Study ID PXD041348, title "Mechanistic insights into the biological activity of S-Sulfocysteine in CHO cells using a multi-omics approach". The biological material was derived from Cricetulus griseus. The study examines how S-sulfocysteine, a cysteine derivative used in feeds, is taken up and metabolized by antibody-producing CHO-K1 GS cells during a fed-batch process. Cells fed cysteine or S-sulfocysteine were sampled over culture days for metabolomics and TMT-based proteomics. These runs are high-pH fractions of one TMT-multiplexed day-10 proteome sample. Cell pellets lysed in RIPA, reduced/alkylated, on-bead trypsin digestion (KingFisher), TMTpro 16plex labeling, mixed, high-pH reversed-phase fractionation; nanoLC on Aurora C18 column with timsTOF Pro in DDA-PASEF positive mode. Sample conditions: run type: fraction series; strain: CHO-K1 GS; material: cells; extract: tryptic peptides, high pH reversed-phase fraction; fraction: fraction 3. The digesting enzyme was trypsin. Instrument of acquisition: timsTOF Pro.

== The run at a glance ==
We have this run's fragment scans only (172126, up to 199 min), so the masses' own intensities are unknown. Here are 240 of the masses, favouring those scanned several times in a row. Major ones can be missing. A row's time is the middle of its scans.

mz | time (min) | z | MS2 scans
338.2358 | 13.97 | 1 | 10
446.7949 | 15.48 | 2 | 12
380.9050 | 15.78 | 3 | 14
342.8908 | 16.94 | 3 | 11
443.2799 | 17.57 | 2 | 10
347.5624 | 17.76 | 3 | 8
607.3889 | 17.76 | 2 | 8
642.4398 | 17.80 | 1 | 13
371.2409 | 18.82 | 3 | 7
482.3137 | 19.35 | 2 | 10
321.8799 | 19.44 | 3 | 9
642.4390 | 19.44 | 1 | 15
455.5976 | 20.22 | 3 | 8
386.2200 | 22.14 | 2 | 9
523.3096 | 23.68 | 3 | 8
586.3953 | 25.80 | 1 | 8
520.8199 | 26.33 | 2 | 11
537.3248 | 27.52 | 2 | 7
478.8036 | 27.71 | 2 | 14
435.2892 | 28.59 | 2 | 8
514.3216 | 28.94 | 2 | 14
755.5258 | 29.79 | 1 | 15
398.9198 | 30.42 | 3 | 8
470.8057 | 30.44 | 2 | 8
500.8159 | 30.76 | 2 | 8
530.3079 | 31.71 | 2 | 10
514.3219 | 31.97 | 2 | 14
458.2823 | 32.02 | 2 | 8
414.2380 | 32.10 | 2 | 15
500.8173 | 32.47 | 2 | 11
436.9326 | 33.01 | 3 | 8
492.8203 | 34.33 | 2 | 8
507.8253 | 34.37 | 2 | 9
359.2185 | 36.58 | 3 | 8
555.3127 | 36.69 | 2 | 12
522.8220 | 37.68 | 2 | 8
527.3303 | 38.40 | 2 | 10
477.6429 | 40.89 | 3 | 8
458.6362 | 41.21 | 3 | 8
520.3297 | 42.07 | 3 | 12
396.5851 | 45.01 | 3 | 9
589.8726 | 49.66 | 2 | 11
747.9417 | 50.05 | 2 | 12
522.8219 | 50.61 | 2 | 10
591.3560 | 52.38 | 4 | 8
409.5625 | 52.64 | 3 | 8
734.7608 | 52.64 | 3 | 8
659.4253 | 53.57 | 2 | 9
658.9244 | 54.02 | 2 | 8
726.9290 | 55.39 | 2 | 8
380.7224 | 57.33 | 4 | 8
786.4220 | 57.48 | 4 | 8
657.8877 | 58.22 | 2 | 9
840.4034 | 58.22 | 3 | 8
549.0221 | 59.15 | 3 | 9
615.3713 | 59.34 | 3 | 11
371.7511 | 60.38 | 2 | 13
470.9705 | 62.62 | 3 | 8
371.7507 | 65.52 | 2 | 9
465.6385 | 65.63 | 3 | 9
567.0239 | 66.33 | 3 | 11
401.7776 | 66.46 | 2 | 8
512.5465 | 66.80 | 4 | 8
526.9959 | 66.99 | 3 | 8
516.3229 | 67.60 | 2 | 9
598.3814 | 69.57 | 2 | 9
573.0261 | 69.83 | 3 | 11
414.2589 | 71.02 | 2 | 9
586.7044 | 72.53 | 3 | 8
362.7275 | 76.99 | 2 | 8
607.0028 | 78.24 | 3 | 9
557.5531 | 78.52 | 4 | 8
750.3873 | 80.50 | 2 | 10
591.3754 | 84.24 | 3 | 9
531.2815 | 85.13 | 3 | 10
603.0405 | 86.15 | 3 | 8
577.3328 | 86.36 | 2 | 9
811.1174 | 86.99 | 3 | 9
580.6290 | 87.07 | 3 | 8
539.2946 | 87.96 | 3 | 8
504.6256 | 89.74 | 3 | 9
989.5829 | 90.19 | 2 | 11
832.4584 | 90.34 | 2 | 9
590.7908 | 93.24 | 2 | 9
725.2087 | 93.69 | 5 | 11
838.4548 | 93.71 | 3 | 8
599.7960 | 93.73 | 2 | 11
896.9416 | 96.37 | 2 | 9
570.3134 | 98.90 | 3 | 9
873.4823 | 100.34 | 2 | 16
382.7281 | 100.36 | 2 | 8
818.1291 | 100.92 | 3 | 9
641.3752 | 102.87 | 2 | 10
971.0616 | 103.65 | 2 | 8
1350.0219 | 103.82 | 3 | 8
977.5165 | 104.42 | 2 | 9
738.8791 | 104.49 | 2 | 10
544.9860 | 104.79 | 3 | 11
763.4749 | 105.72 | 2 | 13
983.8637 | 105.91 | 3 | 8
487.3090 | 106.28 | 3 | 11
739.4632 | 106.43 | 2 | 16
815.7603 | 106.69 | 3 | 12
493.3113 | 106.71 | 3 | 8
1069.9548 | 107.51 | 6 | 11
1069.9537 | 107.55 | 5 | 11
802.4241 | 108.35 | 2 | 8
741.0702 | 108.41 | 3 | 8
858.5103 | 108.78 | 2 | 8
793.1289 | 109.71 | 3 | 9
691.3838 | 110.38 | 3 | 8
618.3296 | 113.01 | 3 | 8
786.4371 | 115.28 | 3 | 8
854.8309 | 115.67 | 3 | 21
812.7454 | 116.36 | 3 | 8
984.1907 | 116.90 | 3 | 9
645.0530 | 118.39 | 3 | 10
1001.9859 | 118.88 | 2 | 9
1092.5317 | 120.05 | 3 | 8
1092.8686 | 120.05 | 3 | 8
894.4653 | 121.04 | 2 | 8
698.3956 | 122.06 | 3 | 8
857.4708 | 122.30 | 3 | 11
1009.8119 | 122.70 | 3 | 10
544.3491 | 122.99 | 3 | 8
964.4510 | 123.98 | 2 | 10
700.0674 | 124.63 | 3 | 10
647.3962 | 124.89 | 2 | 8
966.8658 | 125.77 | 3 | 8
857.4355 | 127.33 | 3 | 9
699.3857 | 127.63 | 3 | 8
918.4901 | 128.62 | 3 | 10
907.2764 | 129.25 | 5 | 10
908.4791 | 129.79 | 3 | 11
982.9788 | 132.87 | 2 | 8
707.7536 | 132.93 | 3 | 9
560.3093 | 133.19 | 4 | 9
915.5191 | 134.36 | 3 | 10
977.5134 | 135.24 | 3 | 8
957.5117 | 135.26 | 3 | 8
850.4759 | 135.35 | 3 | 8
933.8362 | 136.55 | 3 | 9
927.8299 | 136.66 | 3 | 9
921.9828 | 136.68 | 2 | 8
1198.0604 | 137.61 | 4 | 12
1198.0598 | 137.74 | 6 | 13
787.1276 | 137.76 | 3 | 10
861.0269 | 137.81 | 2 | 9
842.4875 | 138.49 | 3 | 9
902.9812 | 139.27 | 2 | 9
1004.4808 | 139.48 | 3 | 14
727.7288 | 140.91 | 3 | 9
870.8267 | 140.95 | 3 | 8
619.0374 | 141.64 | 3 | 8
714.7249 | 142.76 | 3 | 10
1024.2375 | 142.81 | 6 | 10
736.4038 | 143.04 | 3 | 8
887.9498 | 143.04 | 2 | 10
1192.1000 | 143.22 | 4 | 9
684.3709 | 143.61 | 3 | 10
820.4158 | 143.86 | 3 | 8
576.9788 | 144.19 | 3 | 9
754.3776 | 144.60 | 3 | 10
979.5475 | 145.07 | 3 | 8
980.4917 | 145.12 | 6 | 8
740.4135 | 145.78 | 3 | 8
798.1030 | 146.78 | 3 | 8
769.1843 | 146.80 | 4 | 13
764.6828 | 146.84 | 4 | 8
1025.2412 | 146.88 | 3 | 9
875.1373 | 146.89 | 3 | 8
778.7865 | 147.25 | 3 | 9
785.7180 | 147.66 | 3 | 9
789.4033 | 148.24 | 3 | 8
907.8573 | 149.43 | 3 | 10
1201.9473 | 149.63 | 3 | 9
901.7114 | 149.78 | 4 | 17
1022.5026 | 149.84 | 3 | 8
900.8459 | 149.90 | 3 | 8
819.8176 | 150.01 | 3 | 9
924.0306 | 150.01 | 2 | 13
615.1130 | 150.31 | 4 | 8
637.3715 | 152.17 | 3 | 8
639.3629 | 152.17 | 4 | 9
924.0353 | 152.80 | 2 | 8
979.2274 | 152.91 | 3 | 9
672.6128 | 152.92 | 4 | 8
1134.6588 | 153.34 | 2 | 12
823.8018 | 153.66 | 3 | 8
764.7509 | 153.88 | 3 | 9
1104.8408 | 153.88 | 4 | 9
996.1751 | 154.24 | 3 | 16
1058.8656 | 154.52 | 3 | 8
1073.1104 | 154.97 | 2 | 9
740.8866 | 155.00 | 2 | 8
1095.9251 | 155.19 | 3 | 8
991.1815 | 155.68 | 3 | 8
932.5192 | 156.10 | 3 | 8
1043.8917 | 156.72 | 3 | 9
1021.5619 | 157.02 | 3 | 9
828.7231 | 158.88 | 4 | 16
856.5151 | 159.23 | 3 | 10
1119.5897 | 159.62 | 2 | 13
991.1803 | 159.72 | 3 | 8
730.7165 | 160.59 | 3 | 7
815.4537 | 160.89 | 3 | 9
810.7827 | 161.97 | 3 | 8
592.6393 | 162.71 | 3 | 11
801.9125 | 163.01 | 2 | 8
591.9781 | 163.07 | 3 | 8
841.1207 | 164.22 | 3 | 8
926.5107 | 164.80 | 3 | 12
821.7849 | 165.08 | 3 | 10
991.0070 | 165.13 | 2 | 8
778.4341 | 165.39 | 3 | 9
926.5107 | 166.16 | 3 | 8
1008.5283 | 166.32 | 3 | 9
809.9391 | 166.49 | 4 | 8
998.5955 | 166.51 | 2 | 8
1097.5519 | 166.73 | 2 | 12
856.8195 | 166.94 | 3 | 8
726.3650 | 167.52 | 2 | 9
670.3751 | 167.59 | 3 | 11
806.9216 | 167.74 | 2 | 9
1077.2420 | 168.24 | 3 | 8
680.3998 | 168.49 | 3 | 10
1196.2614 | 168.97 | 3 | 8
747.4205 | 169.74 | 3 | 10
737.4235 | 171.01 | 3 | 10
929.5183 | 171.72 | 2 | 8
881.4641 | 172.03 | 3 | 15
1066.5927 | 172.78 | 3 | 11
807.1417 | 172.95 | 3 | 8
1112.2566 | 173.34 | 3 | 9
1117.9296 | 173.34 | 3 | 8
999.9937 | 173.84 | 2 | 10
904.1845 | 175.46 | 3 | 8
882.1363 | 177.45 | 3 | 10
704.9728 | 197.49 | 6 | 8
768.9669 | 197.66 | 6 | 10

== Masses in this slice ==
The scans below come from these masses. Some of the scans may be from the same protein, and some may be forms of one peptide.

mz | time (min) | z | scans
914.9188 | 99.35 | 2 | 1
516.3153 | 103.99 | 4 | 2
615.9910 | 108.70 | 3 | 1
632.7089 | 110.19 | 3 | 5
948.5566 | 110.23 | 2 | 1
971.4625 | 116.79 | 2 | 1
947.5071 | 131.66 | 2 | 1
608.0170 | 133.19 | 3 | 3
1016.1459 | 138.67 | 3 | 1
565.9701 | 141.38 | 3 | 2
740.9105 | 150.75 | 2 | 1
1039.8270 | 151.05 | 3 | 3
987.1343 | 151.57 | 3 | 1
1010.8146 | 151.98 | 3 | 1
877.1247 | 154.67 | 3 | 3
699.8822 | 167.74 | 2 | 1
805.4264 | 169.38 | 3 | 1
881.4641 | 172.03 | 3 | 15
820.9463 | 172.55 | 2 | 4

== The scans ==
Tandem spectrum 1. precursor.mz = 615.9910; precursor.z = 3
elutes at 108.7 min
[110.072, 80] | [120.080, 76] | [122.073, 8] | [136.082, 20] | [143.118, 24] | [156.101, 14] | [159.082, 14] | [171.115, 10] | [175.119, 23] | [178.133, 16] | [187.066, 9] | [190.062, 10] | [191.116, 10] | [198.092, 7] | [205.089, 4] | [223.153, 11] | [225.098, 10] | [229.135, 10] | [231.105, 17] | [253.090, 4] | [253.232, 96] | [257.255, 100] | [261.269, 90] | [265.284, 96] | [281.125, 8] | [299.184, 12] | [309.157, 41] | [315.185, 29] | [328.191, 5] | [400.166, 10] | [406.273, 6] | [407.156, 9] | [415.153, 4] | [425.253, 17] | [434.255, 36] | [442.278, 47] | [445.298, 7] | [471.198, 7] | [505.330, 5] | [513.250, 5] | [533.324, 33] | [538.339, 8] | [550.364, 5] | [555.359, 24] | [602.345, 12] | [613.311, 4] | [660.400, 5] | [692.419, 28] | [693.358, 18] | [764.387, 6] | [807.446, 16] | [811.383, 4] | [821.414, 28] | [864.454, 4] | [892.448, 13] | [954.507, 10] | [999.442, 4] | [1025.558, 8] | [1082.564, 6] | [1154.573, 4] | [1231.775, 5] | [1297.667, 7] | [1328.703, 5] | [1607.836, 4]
Marked peaks:
175.119	y1 +R
442.278	y4 +PGL
555.359	y5 +L
692.419	y6 +H
807.446	y7 +D
954.507	y8 +F
1025.558	y9 +A
1082.564	y10 +G
434.255	b1 +(+304.21)-E
533.324	b2 +V
693.358	b3 +C(+57.02)
764.387	b4 +A
821.414	b5 +G
892.448	b6 +A
425.253	y4-NH3
538.339	y5-NH3
505.330	a2
864.454	a6
471.198	internal AFDH
110.072	imm(H)
120.080	imm(F)
Shortlist:
1. (+304.21)-EVC(+57.02)AGAFDHLPGLR | 99%
From: Trophoblast glycoprotein (Tpbg, A0A8C2LGN8)

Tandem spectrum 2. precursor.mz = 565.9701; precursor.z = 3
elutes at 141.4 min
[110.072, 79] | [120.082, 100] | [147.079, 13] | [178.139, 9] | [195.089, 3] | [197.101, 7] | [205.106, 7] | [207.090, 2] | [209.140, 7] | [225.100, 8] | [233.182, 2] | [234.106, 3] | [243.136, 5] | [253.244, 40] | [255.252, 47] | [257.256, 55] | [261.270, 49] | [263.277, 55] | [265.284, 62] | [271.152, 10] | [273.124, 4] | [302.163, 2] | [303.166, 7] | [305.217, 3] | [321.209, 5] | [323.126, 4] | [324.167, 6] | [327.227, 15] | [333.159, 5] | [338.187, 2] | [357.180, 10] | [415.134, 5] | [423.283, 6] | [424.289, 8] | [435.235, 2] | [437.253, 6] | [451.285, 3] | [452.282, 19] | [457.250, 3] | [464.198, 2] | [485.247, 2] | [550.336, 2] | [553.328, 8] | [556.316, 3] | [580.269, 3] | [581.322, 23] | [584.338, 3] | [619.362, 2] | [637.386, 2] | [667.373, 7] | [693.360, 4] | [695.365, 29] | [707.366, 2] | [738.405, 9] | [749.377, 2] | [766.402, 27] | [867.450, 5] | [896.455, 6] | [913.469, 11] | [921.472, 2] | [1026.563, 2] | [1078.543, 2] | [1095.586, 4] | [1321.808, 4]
Marked peaks:
147.079	y1 +Q
234.106	y2 +S
452.282	b1 +(+304.21)-F
581.322	b2 +E
695.365	b3 +N
766.402	b4 +A
913.469	b5 +F
1026.563	b6 +L
749.377	b4-NH3
896.455	b5-NH3
1095.586	b7-H2O
424.289	a1
553.328	a2
667.373	a3
738.405	a4
324.167	internal SHV
485.247	internal FLSH
110.072	imm(H)
120.082	imm(F)
Shortlist:
1. (+304.21)-FENAFLSHVISQ | 99%
From: ATP synthase subunit alpha (Atp5f1a, A0A061ICE4)

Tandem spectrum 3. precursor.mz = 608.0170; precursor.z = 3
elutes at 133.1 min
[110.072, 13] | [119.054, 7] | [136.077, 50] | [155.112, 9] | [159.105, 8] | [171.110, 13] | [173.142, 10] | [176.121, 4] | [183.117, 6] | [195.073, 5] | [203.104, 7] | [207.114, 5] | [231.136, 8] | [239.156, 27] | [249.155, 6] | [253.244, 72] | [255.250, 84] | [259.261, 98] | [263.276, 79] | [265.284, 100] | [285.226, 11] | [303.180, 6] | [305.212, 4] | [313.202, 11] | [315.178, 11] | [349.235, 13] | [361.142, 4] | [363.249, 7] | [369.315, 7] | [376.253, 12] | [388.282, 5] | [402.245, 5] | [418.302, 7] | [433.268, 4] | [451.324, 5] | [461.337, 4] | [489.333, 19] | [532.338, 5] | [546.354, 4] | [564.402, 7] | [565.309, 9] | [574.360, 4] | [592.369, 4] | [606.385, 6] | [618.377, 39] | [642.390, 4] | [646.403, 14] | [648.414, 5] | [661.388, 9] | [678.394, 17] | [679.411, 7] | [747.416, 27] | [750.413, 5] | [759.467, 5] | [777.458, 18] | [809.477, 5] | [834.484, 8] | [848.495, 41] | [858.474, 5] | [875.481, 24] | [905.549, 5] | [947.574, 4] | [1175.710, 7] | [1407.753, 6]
Marked peaks:
402.245	y4
565.309	y5 +Y
678.394	y6 +I
777.458	y7 +V
848.495	y8 +A
947.574	y9 +V
376.253	b1 +(+304.21)-A
489.333	b2 +I
618.377	b3 +E
747.416	b4 +E
875.481	b5 +Q
461.337	a2
136.077	imm(Y)
305.212	cleaved tag
Shortlist:
1. (+304.21)-AIEEQVAVIYAGVR | 99%
From: ATP synthase subunit alpha (Atp5f1a, A0A061ICE4)

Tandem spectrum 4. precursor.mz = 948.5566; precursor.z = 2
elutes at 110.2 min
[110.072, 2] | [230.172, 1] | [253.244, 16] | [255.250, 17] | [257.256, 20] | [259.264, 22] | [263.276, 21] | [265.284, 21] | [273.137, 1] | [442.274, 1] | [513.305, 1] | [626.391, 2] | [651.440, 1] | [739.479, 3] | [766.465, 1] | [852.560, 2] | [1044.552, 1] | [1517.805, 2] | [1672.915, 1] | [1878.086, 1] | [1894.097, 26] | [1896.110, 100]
Marked peaks:
651.440	y3 +LSK(+304.21)
766.465	y4 +D
1044.552	y6 +YD
442.274	b1 +(+304.21)-H
513.305	b2 +A
626.391	b3 +L
739.479	b4 +I
852.560	b5 +I
1896.110	parent
110.072	imm(H)
Shortlist:
1. (+304.21)-HALIIYDDLSK(+304.21) | 90%
From: ATP synthase subunit alpha (Atp5f1a, A0A061ICE4)

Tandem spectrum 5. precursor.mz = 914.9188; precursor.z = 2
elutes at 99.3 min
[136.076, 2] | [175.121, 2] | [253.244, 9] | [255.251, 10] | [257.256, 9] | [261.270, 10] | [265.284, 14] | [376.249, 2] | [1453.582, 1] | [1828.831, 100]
Marked peaks:
175.121	y1 +R
1453.582	y12
376.249	b1 +(+304.21)-A
1828.831	parent
136.076	imm(Y)
Shortlist:
1. (+304.21)-APYSGC(+57.02)SMGEYFR | 60%
From: ATP synthase subunit alpha (Atp5f1a, A0A061ICE4), if the peptide is right

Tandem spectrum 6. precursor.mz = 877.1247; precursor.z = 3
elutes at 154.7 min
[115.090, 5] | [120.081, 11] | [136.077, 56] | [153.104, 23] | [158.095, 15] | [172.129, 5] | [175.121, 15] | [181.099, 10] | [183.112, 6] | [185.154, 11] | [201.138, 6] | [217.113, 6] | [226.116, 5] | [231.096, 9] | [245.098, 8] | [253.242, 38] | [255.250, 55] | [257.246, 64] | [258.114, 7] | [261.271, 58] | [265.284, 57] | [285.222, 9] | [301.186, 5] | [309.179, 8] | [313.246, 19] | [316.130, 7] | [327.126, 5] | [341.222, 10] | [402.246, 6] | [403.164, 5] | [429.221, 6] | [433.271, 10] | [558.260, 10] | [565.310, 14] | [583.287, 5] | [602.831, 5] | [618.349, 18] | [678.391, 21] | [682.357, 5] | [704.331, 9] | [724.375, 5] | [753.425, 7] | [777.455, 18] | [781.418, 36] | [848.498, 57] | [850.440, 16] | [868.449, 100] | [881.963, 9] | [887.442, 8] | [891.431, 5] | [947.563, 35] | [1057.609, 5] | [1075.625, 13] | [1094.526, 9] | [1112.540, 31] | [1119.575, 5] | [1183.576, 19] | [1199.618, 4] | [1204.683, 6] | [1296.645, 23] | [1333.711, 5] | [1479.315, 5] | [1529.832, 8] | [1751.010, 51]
Relative to scan 3, the neutral mass is about 807.32 Da heavier. The peaks in common include that scan's y4, y5, y6, y7, y8 and y9. Shifted by that mass: that scan's b1 to 1183.576 (b8 here), b2 to 1296.645 (b9 here).
Marked peaks:
175.121	y1 +R
402.246	y4 +AGV
565.310	y5 +Y
678.391	y6 +I
777.455	y7 +V
848.498	y8 +A
947.563	y9 +V
1075.625	y10 +Q
1204.683	y11 +E
602.831	y11²⁺
1333.711	y12 +E
433.271	b1 +(+304.21)-Q
618.349	b3 +GQ
781.418	b4 +Y
868.449	b5 +S
1112.540	b7 +PM(+15.99)
1183.576	b8 +A
1296.645	b9 +I
158.095	y1-NH3
850.440	b5-H2O
1094.526	b7-H2O
1119.575	b8-CH4SO
753.425	a4
316.130	internal PM(+15.99)A
403.164	internal SPM(+15.99)A
558.260	internal PM(+15.99)AIE
136.077	imm(Y)
Shortlist:
1. (+304.21)-QGQYSPM(+15.99)AIEEQVAVIYAGVR | 99%
From: ATP synthase subunit alpha (Atp5f1a, A0A061ICE4)

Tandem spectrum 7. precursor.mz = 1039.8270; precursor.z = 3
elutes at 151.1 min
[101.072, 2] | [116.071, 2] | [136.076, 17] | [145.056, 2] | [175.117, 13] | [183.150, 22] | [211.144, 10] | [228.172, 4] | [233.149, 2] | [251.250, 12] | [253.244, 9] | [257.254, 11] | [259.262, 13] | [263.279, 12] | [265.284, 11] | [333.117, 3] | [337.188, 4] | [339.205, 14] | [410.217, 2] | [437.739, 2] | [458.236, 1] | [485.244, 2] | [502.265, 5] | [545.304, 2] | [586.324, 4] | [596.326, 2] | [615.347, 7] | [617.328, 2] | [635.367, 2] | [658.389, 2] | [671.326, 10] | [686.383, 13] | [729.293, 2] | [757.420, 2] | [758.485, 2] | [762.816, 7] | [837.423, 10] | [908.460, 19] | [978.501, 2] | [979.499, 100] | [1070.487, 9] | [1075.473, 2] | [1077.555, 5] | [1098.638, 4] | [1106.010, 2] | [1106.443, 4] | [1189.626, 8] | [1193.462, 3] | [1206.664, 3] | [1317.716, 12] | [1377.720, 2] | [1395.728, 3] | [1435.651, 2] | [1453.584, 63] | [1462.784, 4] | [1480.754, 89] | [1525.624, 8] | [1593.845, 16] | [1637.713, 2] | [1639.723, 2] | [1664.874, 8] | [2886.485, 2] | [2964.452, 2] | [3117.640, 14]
Marked peaks:
175.117	y1 +R
485.244	y3 +YF
671.326	y5 +GE
1106.443	y9
1193.462	y10 +S
1453.584	y12 +PY
762.816	y13²⁺ +A
1637.713	y14 +L
635.367	b4
837.423	b6 +SD
908.460	b7 +A
979.499	b8 +A
1189.626	b10 +PL
1317.716	b11 +Q
1480.754	b12 +Y
1593.845	b13 +L
1664.874	b14 +A
183.150	internal PL-CO
211.144	internal PL
502.265	internal PLQY
615.347	internal PLQYL
686.383	internal PLQYLA
101.072	imm(Q)
136.076	imm(Y)
Shortlist:
1. (+304.21)-SATASDAAPLQYLAPYSGC(+57.02)SMGEYFR | 99%
From: ATP synthase subunit alpha (Atp5f1a, A0A061ICE4)

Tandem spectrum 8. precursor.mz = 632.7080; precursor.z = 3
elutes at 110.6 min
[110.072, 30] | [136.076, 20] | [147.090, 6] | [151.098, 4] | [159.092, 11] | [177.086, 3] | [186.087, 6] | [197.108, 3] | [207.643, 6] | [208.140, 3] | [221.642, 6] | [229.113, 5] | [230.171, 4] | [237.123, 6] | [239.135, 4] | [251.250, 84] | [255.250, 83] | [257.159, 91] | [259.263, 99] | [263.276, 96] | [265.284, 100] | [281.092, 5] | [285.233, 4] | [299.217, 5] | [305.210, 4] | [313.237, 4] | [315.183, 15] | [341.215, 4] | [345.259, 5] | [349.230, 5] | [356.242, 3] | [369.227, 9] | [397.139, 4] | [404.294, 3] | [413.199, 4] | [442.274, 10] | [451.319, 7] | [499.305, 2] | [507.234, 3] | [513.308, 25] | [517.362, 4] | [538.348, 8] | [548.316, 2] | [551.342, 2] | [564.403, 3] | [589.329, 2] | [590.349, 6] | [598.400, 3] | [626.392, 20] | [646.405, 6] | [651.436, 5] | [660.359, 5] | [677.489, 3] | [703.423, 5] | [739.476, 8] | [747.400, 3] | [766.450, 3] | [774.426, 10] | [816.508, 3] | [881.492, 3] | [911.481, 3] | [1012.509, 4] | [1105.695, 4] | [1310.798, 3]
The same neutral mass as scan 4, in a different charge state and at about the same time. Shared peaks include that scan's b1, b2, b3, b4, y3 and y4.
Marked peaks:
451.319	y1 +K(+304.21)
538.348	y2 +S
651.436	y3 +L
766.450	y4 +D
881.492	y5 +D
442.274	b1 +(+304.21)-H
221.642	b1²⁺
513.308	b2 +A
257.159	b2²⁺
626.392	b3 +L
739.476	b4 +I
499.305	b6-H2O²⁺
598.400	a3
110.072	imm(H)
136.076	imm(Y)
Shortlist:
1. (+304.21)-HALIIYDDLSK(+304.21) | 99%
From: ATP synthase subunit alpha (Atp5f1a, A0A061ICE4)

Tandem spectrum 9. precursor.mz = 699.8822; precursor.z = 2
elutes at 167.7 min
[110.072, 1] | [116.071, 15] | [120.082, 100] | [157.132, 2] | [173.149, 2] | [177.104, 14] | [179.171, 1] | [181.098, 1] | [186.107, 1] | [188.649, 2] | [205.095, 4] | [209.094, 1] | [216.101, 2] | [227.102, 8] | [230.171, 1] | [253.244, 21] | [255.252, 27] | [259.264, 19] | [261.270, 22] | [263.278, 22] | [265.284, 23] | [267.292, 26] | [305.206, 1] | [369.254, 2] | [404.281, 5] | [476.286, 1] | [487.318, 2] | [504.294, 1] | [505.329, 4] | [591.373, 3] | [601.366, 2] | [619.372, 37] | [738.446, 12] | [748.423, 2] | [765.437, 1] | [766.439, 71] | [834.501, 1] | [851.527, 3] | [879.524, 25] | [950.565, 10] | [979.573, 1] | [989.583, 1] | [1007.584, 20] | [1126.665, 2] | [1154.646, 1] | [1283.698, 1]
Marked peaks:
116.071	y1 +P
404.281	b1 +(+304.21)-V
505.329	b2 +T
619.372	b3 +N
766.439	b4 +F
879.524	b5 +L
950.565	b6 +A
1007.584	b7 +G
1154.646	b8 +F
1283.698	b9 +E
227.102	y2-H2O
487.318	b2-H2O
601.366	b3-H2O
748.423	b4-H2O
989.583	b7-H2O
591.373	a3
738.446	a4
851.527	a5
205.095	internal GF
120.082	imm(F)
Shortlist:
1. (+304.21)-VTNFLAGFEP | 99%
From: ATP synthase subunit alpha (Atp5f1a, A0A061ICE4)

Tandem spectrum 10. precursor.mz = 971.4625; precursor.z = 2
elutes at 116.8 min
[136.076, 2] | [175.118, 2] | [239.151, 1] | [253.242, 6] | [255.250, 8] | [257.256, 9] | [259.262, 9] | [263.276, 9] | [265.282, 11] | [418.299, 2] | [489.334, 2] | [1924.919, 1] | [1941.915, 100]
Relative to scan 7, the neutral mass is about 1175.55 Da lighter. Recurring here: that scan's y1. Moved by the same mass: scan 7's b13 to 418.299 (b1 here), b14 to 489.334 (b2 here).
Marked peaks:
175.118	y1 +R
418.299	b1 +(+304.21)-L
489.334	b2 +A
1941.915	parent
136.076	imm(Y)
Shortlist:
1. (+304.21)-LAPYSGC(+57.02)SMGEYFR | 60%
From: ATP synthase subunit alpha (Atp5f1a, A0A061ICE4), if the peptide is right

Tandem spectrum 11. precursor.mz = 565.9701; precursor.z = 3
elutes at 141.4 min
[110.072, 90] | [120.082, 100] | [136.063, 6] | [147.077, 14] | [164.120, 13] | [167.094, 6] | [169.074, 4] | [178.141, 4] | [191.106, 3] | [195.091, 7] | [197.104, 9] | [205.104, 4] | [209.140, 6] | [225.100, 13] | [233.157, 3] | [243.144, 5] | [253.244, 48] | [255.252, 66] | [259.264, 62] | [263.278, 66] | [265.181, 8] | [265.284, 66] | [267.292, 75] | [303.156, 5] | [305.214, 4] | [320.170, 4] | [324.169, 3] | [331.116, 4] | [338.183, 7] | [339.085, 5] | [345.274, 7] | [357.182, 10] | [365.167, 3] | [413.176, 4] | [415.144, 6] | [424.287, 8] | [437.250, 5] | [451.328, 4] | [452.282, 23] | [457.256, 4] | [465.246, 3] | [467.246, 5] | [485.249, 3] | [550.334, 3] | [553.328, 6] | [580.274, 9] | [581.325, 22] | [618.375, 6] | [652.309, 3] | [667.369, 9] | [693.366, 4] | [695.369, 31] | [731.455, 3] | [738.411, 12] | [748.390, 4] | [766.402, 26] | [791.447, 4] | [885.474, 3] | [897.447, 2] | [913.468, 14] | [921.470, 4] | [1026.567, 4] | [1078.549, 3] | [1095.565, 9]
Same precursor as scan 2 and at about the same time. Recurring here: that scan's b1, b2, b3, b4, b5, b6 and y1.
Marked peaks:
147.077	y1 +Q
452.282	b1 +(+304.21)-F
581.325	b2 +E
695.369	b3 +N
766.402	b4 +A
913.468	b5 +F
1026.567	b6 +L
748.390	b4-H2O
1095.565	b7-H2O
424.287	a1
553.328	a2
667.369	a3
738.411	a4
885.474	a5
320.170	internal LSH-H2O
324.169	internal SHV
338.183	internal LSH
437.250	internal LSHV
485.249	internal FLSH
110.072	imm(H)
120.082	imm(F)
305.214	cleaved tag
Shortlist:
1. (+304.21)-FENAFLSHVISQ | 98%
From: ATP synthase subunit alpha (Atp5f1a, A0A061ICE4)

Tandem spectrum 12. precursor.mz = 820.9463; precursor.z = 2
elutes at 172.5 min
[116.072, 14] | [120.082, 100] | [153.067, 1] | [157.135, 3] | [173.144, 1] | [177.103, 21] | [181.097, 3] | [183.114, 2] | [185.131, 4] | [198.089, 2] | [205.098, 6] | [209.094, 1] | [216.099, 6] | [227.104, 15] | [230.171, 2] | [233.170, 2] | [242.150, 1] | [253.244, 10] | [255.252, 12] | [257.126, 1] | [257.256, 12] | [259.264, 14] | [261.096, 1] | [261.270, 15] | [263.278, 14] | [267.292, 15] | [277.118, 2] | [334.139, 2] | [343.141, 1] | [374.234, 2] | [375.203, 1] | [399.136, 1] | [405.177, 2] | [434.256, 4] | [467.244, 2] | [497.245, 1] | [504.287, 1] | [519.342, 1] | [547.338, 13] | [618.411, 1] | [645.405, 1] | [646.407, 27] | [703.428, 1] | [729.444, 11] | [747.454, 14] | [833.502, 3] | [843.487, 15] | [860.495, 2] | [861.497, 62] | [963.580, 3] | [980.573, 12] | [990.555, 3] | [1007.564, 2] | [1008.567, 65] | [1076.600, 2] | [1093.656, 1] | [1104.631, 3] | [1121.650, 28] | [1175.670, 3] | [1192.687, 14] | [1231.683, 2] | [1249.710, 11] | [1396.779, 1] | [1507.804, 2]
Against scan 9, this peptide measures about 242.13 Da heavier. The peaks in common include that scan's y1. Shifted by that mass: that scan's b1 to 646.407 (b3 here), b2 to 747.454 (b4 here), b3 to 861.497 (b5 here), b4 to 1008.567 (b6 here), b5 to 1121.650 (b7 here).
Marked peaks:
116.072	y1 +P
434.256	b1 +(+304.21)-E
547.338	b2 +I
646.407	b3 +V
747.454	b4 +T
861.497	b5 +N
1008.567	b6 +F
1121.650	b7 +L
1192.687	b8 +A
1249.710	b9 +G
1396.779	b10 +F
227.104	y2-H2O
729.444	b4-H2O
843.487	b5-H2O
990.555	b6-H2O
1104.631	b7-NH3
1175.670	b8-NH3
1507.804	b11-H2O
519.342	a2
618.411	a3
833.502	a5
980.573	a6
1093.656	a7
177.103	internal GF-CO
198.089	internal TN-H2O
205.098	internal GF
216.099	internal TN
242.150	internal LAG
277.118	internal FE
334.139	internal GFE
375.203	internal NFL
405.177	internal AGFE
120.082	imm(F)
Shortlist:
1. (+304.21)-EIVTNFLAGFEP | 99%
From: ATP synthase subunit alpha (Atp5f1a, A0A061ICE4)

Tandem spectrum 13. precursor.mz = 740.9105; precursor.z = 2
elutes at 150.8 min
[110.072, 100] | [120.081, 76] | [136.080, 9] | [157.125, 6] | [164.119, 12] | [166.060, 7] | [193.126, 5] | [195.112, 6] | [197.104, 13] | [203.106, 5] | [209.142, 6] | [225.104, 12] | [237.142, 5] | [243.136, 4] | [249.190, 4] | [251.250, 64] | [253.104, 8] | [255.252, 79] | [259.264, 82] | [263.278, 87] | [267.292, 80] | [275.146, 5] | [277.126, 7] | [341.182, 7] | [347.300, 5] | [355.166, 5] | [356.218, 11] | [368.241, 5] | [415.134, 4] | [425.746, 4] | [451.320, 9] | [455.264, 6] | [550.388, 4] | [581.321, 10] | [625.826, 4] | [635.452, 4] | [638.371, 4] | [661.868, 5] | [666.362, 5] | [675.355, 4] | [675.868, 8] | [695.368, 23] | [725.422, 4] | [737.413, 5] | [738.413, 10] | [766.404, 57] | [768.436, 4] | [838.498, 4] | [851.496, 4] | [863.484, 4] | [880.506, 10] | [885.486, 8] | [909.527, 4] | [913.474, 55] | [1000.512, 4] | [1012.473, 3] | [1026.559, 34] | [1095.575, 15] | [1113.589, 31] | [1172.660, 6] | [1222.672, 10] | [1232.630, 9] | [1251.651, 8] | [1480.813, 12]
Compared with scan 2, this peptide measures about 215.08 Da lighter. Recurring here: that scan's b2, b3, b4, b5 and b6.
Marked peaks:
455.264	y4
581.321	b2 +(+304.21)-FE
695.368	b3 +N
766.404	b4 +A
913.474	b5 +F
1026.559	b6 +L
1113.589	b7 +S
625.826	b8²⁺ +H
675.355	b9²⁺ +V
768.436	y7-H2O
1095.575	b7-H2O
1232.630	b8-H2O
666.362	b9-H2O²⁺
738.413	a4
1480.813	parent
110.072	imm(H)
120.081	imm(F)
Shortlist:
1. (+304.21)-FENAFLSHVI | 99%
From: ATP synthase subunit alpha (Atp5f1a, A0A061ICE4)

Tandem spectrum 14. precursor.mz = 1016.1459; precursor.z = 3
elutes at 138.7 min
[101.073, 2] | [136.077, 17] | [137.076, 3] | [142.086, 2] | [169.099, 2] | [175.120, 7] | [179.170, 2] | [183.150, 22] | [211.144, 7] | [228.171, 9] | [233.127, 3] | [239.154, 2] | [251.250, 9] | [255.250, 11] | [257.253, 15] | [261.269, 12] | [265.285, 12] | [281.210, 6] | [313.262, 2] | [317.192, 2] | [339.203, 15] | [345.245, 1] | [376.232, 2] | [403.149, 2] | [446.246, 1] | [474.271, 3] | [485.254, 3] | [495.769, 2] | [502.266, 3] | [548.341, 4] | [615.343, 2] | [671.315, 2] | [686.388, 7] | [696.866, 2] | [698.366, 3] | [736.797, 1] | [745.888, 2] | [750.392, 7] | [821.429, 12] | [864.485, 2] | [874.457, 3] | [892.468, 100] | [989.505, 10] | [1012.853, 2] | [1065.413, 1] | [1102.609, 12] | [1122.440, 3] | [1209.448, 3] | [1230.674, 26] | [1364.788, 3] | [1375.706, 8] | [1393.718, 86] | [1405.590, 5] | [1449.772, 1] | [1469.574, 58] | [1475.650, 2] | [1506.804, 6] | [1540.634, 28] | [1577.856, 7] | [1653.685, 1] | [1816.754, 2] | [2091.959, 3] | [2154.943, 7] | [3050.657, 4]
Compared with scan 7, the neutral mass is about 71.04 Da lighter. The peaks in common include that scan's y1, y3 and y5. Shifted by that mass: that scan's y10 to 1122.440 (y9 here).
Marked peaks:
175.120	y1 +R
485.254	y3 +YF
671.315	y5 +GE
1065.413	y8 +C(+57.02)SM(+15.99)
1122.440	y9 +G
1209.448	y10 +S
1469.574	y12 +PY
1540.634	y13 +A
1653.685	y14 +L
1816.754	y15 +Y
2154.943	y18 +PLQ
548.341	b3 +(+304.21)-ATA
750.392	b5 +SD
821.429	b6 +A
892.468	b7 +A
989.505	b8 +P
1102.609	b9 +L
1230.674	b10 +Q
1393.718	b11 +Y
1506.804	b12 +L
1577.856	b13 +A
1405.590	y12-CH4SO
874.457	b7-H2O
1375.706	b11-H2O
183.150	internal PL-CO
211.144	internal PL
339.203	internal PLQ
502.266	internal PLQY
686.388	internal PLQYLA
136.077	imm(Y)
Shortlist:
1. (+304.21)-ATASDAAPLQYLAPYSGC(+57.02)SM(+15.99)GEYFR | 99%
From: ATP synthase subunit alpha (Atp5f1a, A0A061ICE4)

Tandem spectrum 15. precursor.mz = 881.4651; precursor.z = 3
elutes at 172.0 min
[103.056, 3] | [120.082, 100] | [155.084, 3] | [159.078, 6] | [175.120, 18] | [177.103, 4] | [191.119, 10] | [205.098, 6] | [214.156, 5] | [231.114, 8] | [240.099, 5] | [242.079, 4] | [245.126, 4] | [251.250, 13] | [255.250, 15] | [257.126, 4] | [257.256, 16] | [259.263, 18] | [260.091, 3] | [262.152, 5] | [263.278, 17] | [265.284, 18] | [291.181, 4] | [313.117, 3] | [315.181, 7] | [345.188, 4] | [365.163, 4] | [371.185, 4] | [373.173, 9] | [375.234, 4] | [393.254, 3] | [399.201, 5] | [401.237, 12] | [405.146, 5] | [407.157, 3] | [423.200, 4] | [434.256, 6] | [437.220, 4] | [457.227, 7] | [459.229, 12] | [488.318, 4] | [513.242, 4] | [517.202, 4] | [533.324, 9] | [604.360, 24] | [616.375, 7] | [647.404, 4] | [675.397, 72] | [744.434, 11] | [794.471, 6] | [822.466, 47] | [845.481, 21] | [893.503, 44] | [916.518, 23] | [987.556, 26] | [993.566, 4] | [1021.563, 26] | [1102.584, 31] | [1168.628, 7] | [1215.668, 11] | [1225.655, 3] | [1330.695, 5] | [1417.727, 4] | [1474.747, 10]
Marked peaks:
175.120	y1 +R
262.152	y2 +S
375.234	y3 +L
488.318	y4 +L
616.375	y5 +Q
744.434	y6 +Q
845.481	y7 +T
916.518	y8 +A
987.556	y9 +A
1102.584	y10 +D
1215.668	y11 +L
1330.695	y12 +D
1417.727	y13 +S
1474.747	y14 +G
434.256	b1 +(+304.21)-E
533.324	b2 +V
604.360	b3 +A
675.397	b4 +A
822.466	b5 +F
893.503	b6 +A
1021.563	b7 +Q
1168.628	b8 +F
1225.655	b9 +G
245.126	y2-NH3
647.404	a4
794.471	a5
993.566	a7
177.103	internal FG-CO
205.098	internal FG
257.126	internal QQ
373.173	internal GSDL
407.157	internal FGSD
120.082	imm(F)
Shortlist:
1. (+304.21)-EVAAFAQFGSDLDAATQQLLSR | 99%
From: ATP synthase subunit alpha (Atp5f1a, A0A061ICE4)

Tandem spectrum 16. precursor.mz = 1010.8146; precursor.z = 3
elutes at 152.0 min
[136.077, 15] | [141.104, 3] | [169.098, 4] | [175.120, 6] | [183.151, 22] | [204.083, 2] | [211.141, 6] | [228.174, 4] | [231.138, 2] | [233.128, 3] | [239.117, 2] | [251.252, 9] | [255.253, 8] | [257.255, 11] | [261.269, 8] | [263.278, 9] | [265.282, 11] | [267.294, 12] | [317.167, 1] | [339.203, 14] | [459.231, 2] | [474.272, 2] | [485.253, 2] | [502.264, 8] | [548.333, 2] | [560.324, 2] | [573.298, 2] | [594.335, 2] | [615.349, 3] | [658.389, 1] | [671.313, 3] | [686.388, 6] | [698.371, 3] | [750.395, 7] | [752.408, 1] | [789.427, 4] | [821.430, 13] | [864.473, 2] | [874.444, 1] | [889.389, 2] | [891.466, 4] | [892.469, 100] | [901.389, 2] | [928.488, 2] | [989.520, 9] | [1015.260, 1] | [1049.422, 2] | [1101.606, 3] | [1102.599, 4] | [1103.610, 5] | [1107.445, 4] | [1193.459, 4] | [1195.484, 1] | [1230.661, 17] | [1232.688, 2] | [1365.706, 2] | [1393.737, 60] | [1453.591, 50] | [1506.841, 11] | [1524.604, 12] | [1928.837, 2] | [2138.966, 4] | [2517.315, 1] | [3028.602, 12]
Relative to scan 14, this peptide measures about 15.99 Da lighter. Recurring here: scan 14's b7, b8, b9, b10, b11, y1, y3 and y5. Shifted by that mass: that scan's y8 to 1049.422, y10 to 1193.459, y12 to 1453.591, y18 to 2138.966.
Marked peaks:
175.120	y1 +R
485.253	y3 +YF
671.313	y5 +GE
889.389	y7 +SM
1049.422	y8 +C(+57.02)
1193.459	y10 +SG
1453.591	y12 +PY
1524.604	y13 +A
1928.837	y16 +QYL
2138.966	y18 +PL
548.333	b3 +(+304.21)-ATA
750.395	b5 +SD
821.430	b6 +A
892.469	b7 +A
989.520	b8 +P
1102.599	b9 +L
1230.661	b10 +Q
1393.737	b11 +Y
1506.841	b12 +L
874.444	b7-H2O
864.473	a7
169.098	internal AP
339.203	internal PLQ
502.264	internal PLQY
615.349	internal PLQYL
686.388	internal PLQYLA
136.077	imm(Y)
1103.610	b9 13C
Shortlist:
1. (+304.21)-ATASDAAPLQYLAPYSGC(+57.02)SMGEYFR | 99%
From: ATP synthase subunit alpha (Atp5f1a, A0A061ICE4)

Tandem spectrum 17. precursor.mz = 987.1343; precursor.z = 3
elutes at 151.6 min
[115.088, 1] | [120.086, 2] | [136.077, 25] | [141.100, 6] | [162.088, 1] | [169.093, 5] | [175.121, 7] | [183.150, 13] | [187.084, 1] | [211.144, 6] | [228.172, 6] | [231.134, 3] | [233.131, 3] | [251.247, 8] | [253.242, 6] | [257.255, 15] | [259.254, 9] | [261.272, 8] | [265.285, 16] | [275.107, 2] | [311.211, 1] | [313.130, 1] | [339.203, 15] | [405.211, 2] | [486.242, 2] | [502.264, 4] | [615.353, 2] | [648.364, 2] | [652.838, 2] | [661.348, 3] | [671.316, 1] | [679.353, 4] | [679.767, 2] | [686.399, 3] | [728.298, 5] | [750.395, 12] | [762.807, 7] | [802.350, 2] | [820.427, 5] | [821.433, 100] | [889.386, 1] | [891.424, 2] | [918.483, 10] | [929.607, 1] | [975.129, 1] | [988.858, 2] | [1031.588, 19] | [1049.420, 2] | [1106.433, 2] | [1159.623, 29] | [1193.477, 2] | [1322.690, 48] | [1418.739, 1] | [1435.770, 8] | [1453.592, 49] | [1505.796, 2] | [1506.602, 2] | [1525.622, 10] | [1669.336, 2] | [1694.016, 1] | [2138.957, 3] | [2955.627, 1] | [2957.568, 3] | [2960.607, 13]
Relative to scan 16, the neutral mass is about 71.04 Da lighter. Recurring here: that scan's y1, y5, y7, y8, y10, y12 and y18. Moved by the same mass: scan 16's b5 to 679.353 (b4 here), b6 to 750.395 (b5 here), b7 to 821.433 (b6 here), b8 to 918.483 (b7 here), b10 to 1159.623 (b9 here).
Marked peaks:
175.121	y1 +R
671.316	y5
802.350	y6 +M
889.386	y7 +S
1049.420	y8 +C(+57.02)
1106.433	y9 +G
1193.477	y10 +S
1453.592	y12 +PY
762.807	y13²⁺ +A
2138.957	y18
679.353	b4
750.395	b5 +A
821.433	b6 +A
918.483	b7 +P
1031.588	b8 +L
1159.623	b9 +Q
1322.690	b10 +Y
1435.770	b11 +L
1506.602	y13-H2O
661.348	b4-H2O
1418.739	b11-NH3
183.150	internal PL-CO
211.144	internal PL
339.203	internal PLQ
405.211	internal LQY
502.264	internal PLQY
615.353	internal PLQYL
136.077	imm(Y)
Shortlist:
1. (+304.21)-TASDAAPLQYLAPYSGC(+57.02)SMGEYFR | 99%
From: ATP synthase subunit alpha (Atp5f1a, A0A061ICE4)

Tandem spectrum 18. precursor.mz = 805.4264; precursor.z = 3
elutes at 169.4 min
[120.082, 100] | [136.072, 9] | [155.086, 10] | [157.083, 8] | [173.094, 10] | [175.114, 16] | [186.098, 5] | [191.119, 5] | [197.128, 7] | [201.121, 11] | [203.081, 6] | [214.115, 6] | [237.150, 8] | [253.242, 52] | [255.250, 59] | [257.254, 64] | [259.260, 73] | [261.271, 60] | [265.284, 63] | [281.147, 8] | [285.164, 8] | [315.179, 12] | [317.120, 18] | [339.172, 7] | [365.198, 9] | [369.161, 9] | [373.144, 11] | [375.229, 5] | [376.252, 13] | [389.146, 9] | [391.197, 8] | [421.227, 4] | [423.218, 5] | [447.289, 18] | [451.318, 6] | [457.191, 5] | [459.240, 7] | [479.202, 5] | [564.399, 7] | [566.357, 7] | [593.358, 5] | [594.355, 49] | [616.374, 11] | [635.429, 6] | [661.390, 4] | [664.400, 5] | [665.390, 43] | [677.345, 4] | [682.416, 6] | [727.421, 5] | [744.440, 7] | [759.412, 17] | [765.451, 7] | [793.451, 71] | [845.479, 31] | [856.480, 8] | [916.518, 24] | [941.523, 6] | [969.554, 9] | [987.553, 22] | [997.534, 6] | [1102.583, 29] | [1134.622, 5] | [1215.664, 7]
Against scan 15, the neutral mass is about 228.12 Da lighter. The peaks in common include that scan's y3, y5, y6, y7, y8, y9, y10 and y11. Moved by the same mass: that scan's b3 to 376.252 (b1 here), b4 to 447.289 (b2 here), b5 to 594.355 (b3 here), b6 to 665.390 (b4 here), b7 to 793.451 (b5 here).
Marked peaks:
375.229	y3 +LSR
616.374	y5 +QL
744.440	y6 +Q
845.479	y7 +T
916.518	y8 +A
987.553	y9 +A
1102.583	y10 +D
1215.664	y11 +L
376.252	b1 +(+304.21)-A
447.289	b2 +A
594.355	b3 +F
665.390	b4 +A
793.451	b5 +Q
997.534	b7 +FG
969.554	y9-H2O
566.357	a3
765.451	a5
201.121	internal LS
120.082	imm(F)
Shortlist:
1. (+304.21)-AAFAQFGSDLDAATQQLLSR | 99%
From: ATP synthase subunit alpha (Atp5f1a, A0A061ICE4)

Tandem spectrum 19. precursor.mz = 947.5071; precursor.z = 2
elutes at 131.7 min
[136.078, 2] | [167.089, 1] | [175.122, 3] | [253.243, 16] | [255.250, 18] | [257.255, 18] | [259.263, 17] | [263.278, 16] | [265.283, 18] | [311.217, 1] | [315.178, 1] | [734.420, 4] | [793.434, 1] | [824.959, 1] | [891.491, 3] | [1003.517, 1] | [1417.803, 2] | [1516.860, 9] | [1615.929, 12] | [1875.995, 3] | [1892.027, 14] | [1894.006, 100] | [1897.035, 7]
Marked peaks:
175.122	y1 +R
734.420	y6
1003.517	y9 +PGD
891.491	b5
1894.006	parent
136.078	imm(Y)
Shortlist:
1. (+304.21)-NLMEVPGDLPSYVR | 60%
From: Trophoblast glycoprotein (Tpbg, A0A8C2LGN8), if the peptide is right

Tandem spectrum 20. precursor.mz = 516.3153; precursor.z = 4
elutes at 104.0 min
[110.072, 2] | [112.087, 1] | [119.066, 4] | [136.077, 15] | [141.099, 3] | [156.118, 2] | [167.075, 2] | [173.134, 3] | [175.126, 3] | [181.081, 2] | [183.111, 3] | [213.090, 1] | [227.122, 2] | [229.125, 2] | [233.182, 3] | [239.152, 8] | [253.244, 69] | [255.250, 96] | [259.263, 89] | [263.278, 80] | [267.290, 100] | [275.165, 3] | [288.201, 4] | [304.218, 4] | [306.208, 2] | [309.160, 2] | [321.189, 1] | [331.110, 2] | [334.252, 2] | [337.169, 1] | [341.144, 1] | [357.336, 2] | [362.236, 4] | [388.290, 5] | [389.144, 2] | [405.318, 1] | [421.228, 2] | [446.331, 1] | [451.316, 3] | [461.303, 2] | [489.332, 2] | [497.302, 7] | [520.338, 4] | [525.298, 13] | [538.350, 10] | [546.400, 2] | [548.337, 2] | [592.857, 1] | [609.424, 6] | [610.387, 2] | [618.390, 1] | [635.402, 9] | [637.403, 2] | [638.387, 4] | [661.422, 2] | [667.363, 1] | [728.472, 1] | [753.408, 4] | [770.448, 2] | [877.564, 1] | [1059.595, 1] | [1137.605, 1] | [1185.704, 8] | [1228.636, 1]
Marked peaks:
451.316	y1 +K(+304.21)
538.350	y2 +S
635.402	y3 +P
362.236	b1 +(+304.21)-G
525.298	b2 +Y
638.387	b3 +L
753.408	b4 +D
1185.704	b5 +K(+304.21)
520.338	y2-H2O
497.302	a2
610.387	a3
136.077	imm(Y)
Shortlist:
1. (+304.21)-GYLDK(+304.21)LEPSK(+304.21) | 90%
From: ATP synthase subunit alpha (Atp5f1a, A0A061ICE4)

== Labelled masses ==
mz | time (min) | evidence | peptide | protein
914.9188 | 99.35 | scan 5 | (+304.21)-APYSGC(+57.02)SMGEYFR (uncertain) | Atp5f1a, if the peptide is right
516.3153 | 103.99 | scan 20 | (+304.21)-GYLDK(+304.21)LEPSK(+304.21) | Atp5f1a
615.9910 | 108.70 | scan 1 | (+304.21)-EVC(+57.02)AGAFDHLPGLR | Tpbg
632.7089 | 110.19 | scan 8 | (+304.21)-HALIIYDDLSK(+304.21) | Atp5f1a
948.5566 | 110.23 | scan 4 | (+304.21)-HALIIYDDLSK(+304.21) | Atp5f1a
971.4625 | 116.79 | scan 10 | (+304.21)-LAPYSGC(+57.02)SMGEYFR (uncertain) | Atp5f1a, if the peptide is right
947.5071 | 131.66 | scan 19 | (+304.21)-NLMEVPGDLPSYVR (uncertain) | Tpbg, if the peptide is right
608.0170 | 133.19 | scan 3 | (+304.21)-AIEEQVAVIYAGVR | Atp5f1a
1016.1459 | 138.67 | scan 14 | (+304.21)-ATASDAAPLQYLAPYSGC(+57.02)SM(+15.99)GEYFR | Atp5f1a
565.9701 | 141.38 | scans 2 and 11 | (+304.21)-FENAFLSHVISQ | Atp5f1a
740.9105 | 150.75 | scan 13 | (+304.21)-FENAFLSHVI | Atp5f1a
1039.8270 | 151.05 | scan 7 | (+304.21)-SATASDAAPLQYLAPYSGC(+57.02)SMGEYFR | Atp5f1a
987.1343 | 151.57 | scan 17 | (+304.21)-TASDAAPLQYLAPYSGC(+57.02)SMGEYFR | Atp5f1a
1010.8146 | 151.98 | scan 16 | (+304.21)-ATASDAAPLQYLAPYSGC(+57.02)SMGEYFR | Atp5f1a
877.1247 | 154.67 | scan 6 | (+304.21)-QGQYSPM(+15.99)AIEEQVAVIYAGVR | Atp5f1a
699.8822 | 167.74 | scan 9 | (+304.21)-VTNFLAGFEP | Atp5f1a
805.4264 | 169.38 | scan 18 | (+304.21)-AAFAQFGSDLDAATQQLLSR | Atp5f1a
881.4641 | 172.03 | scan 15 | (+304.21)-EVAAFAQFGSDLDAATQQLLSR | Atp5f1a
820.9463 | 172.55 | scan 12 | (+304.21)-EIVTNFLAGFEP | Atp5f1a

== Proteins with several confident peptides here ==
- Scans 2, 3, 4, 6, 7, 8, 9, 11, 12, 13, 14, 15, 16, 17, 18 and 20: 13 peptides of ATP synthase subunit alpha (Atp5f1a, A0A061ICE4). These scans cover residues 276-301, 306-316, 442-463, 473-503, 507-518 and 542-553 of its 553 residues. Scans 5 and 10 may belong here too.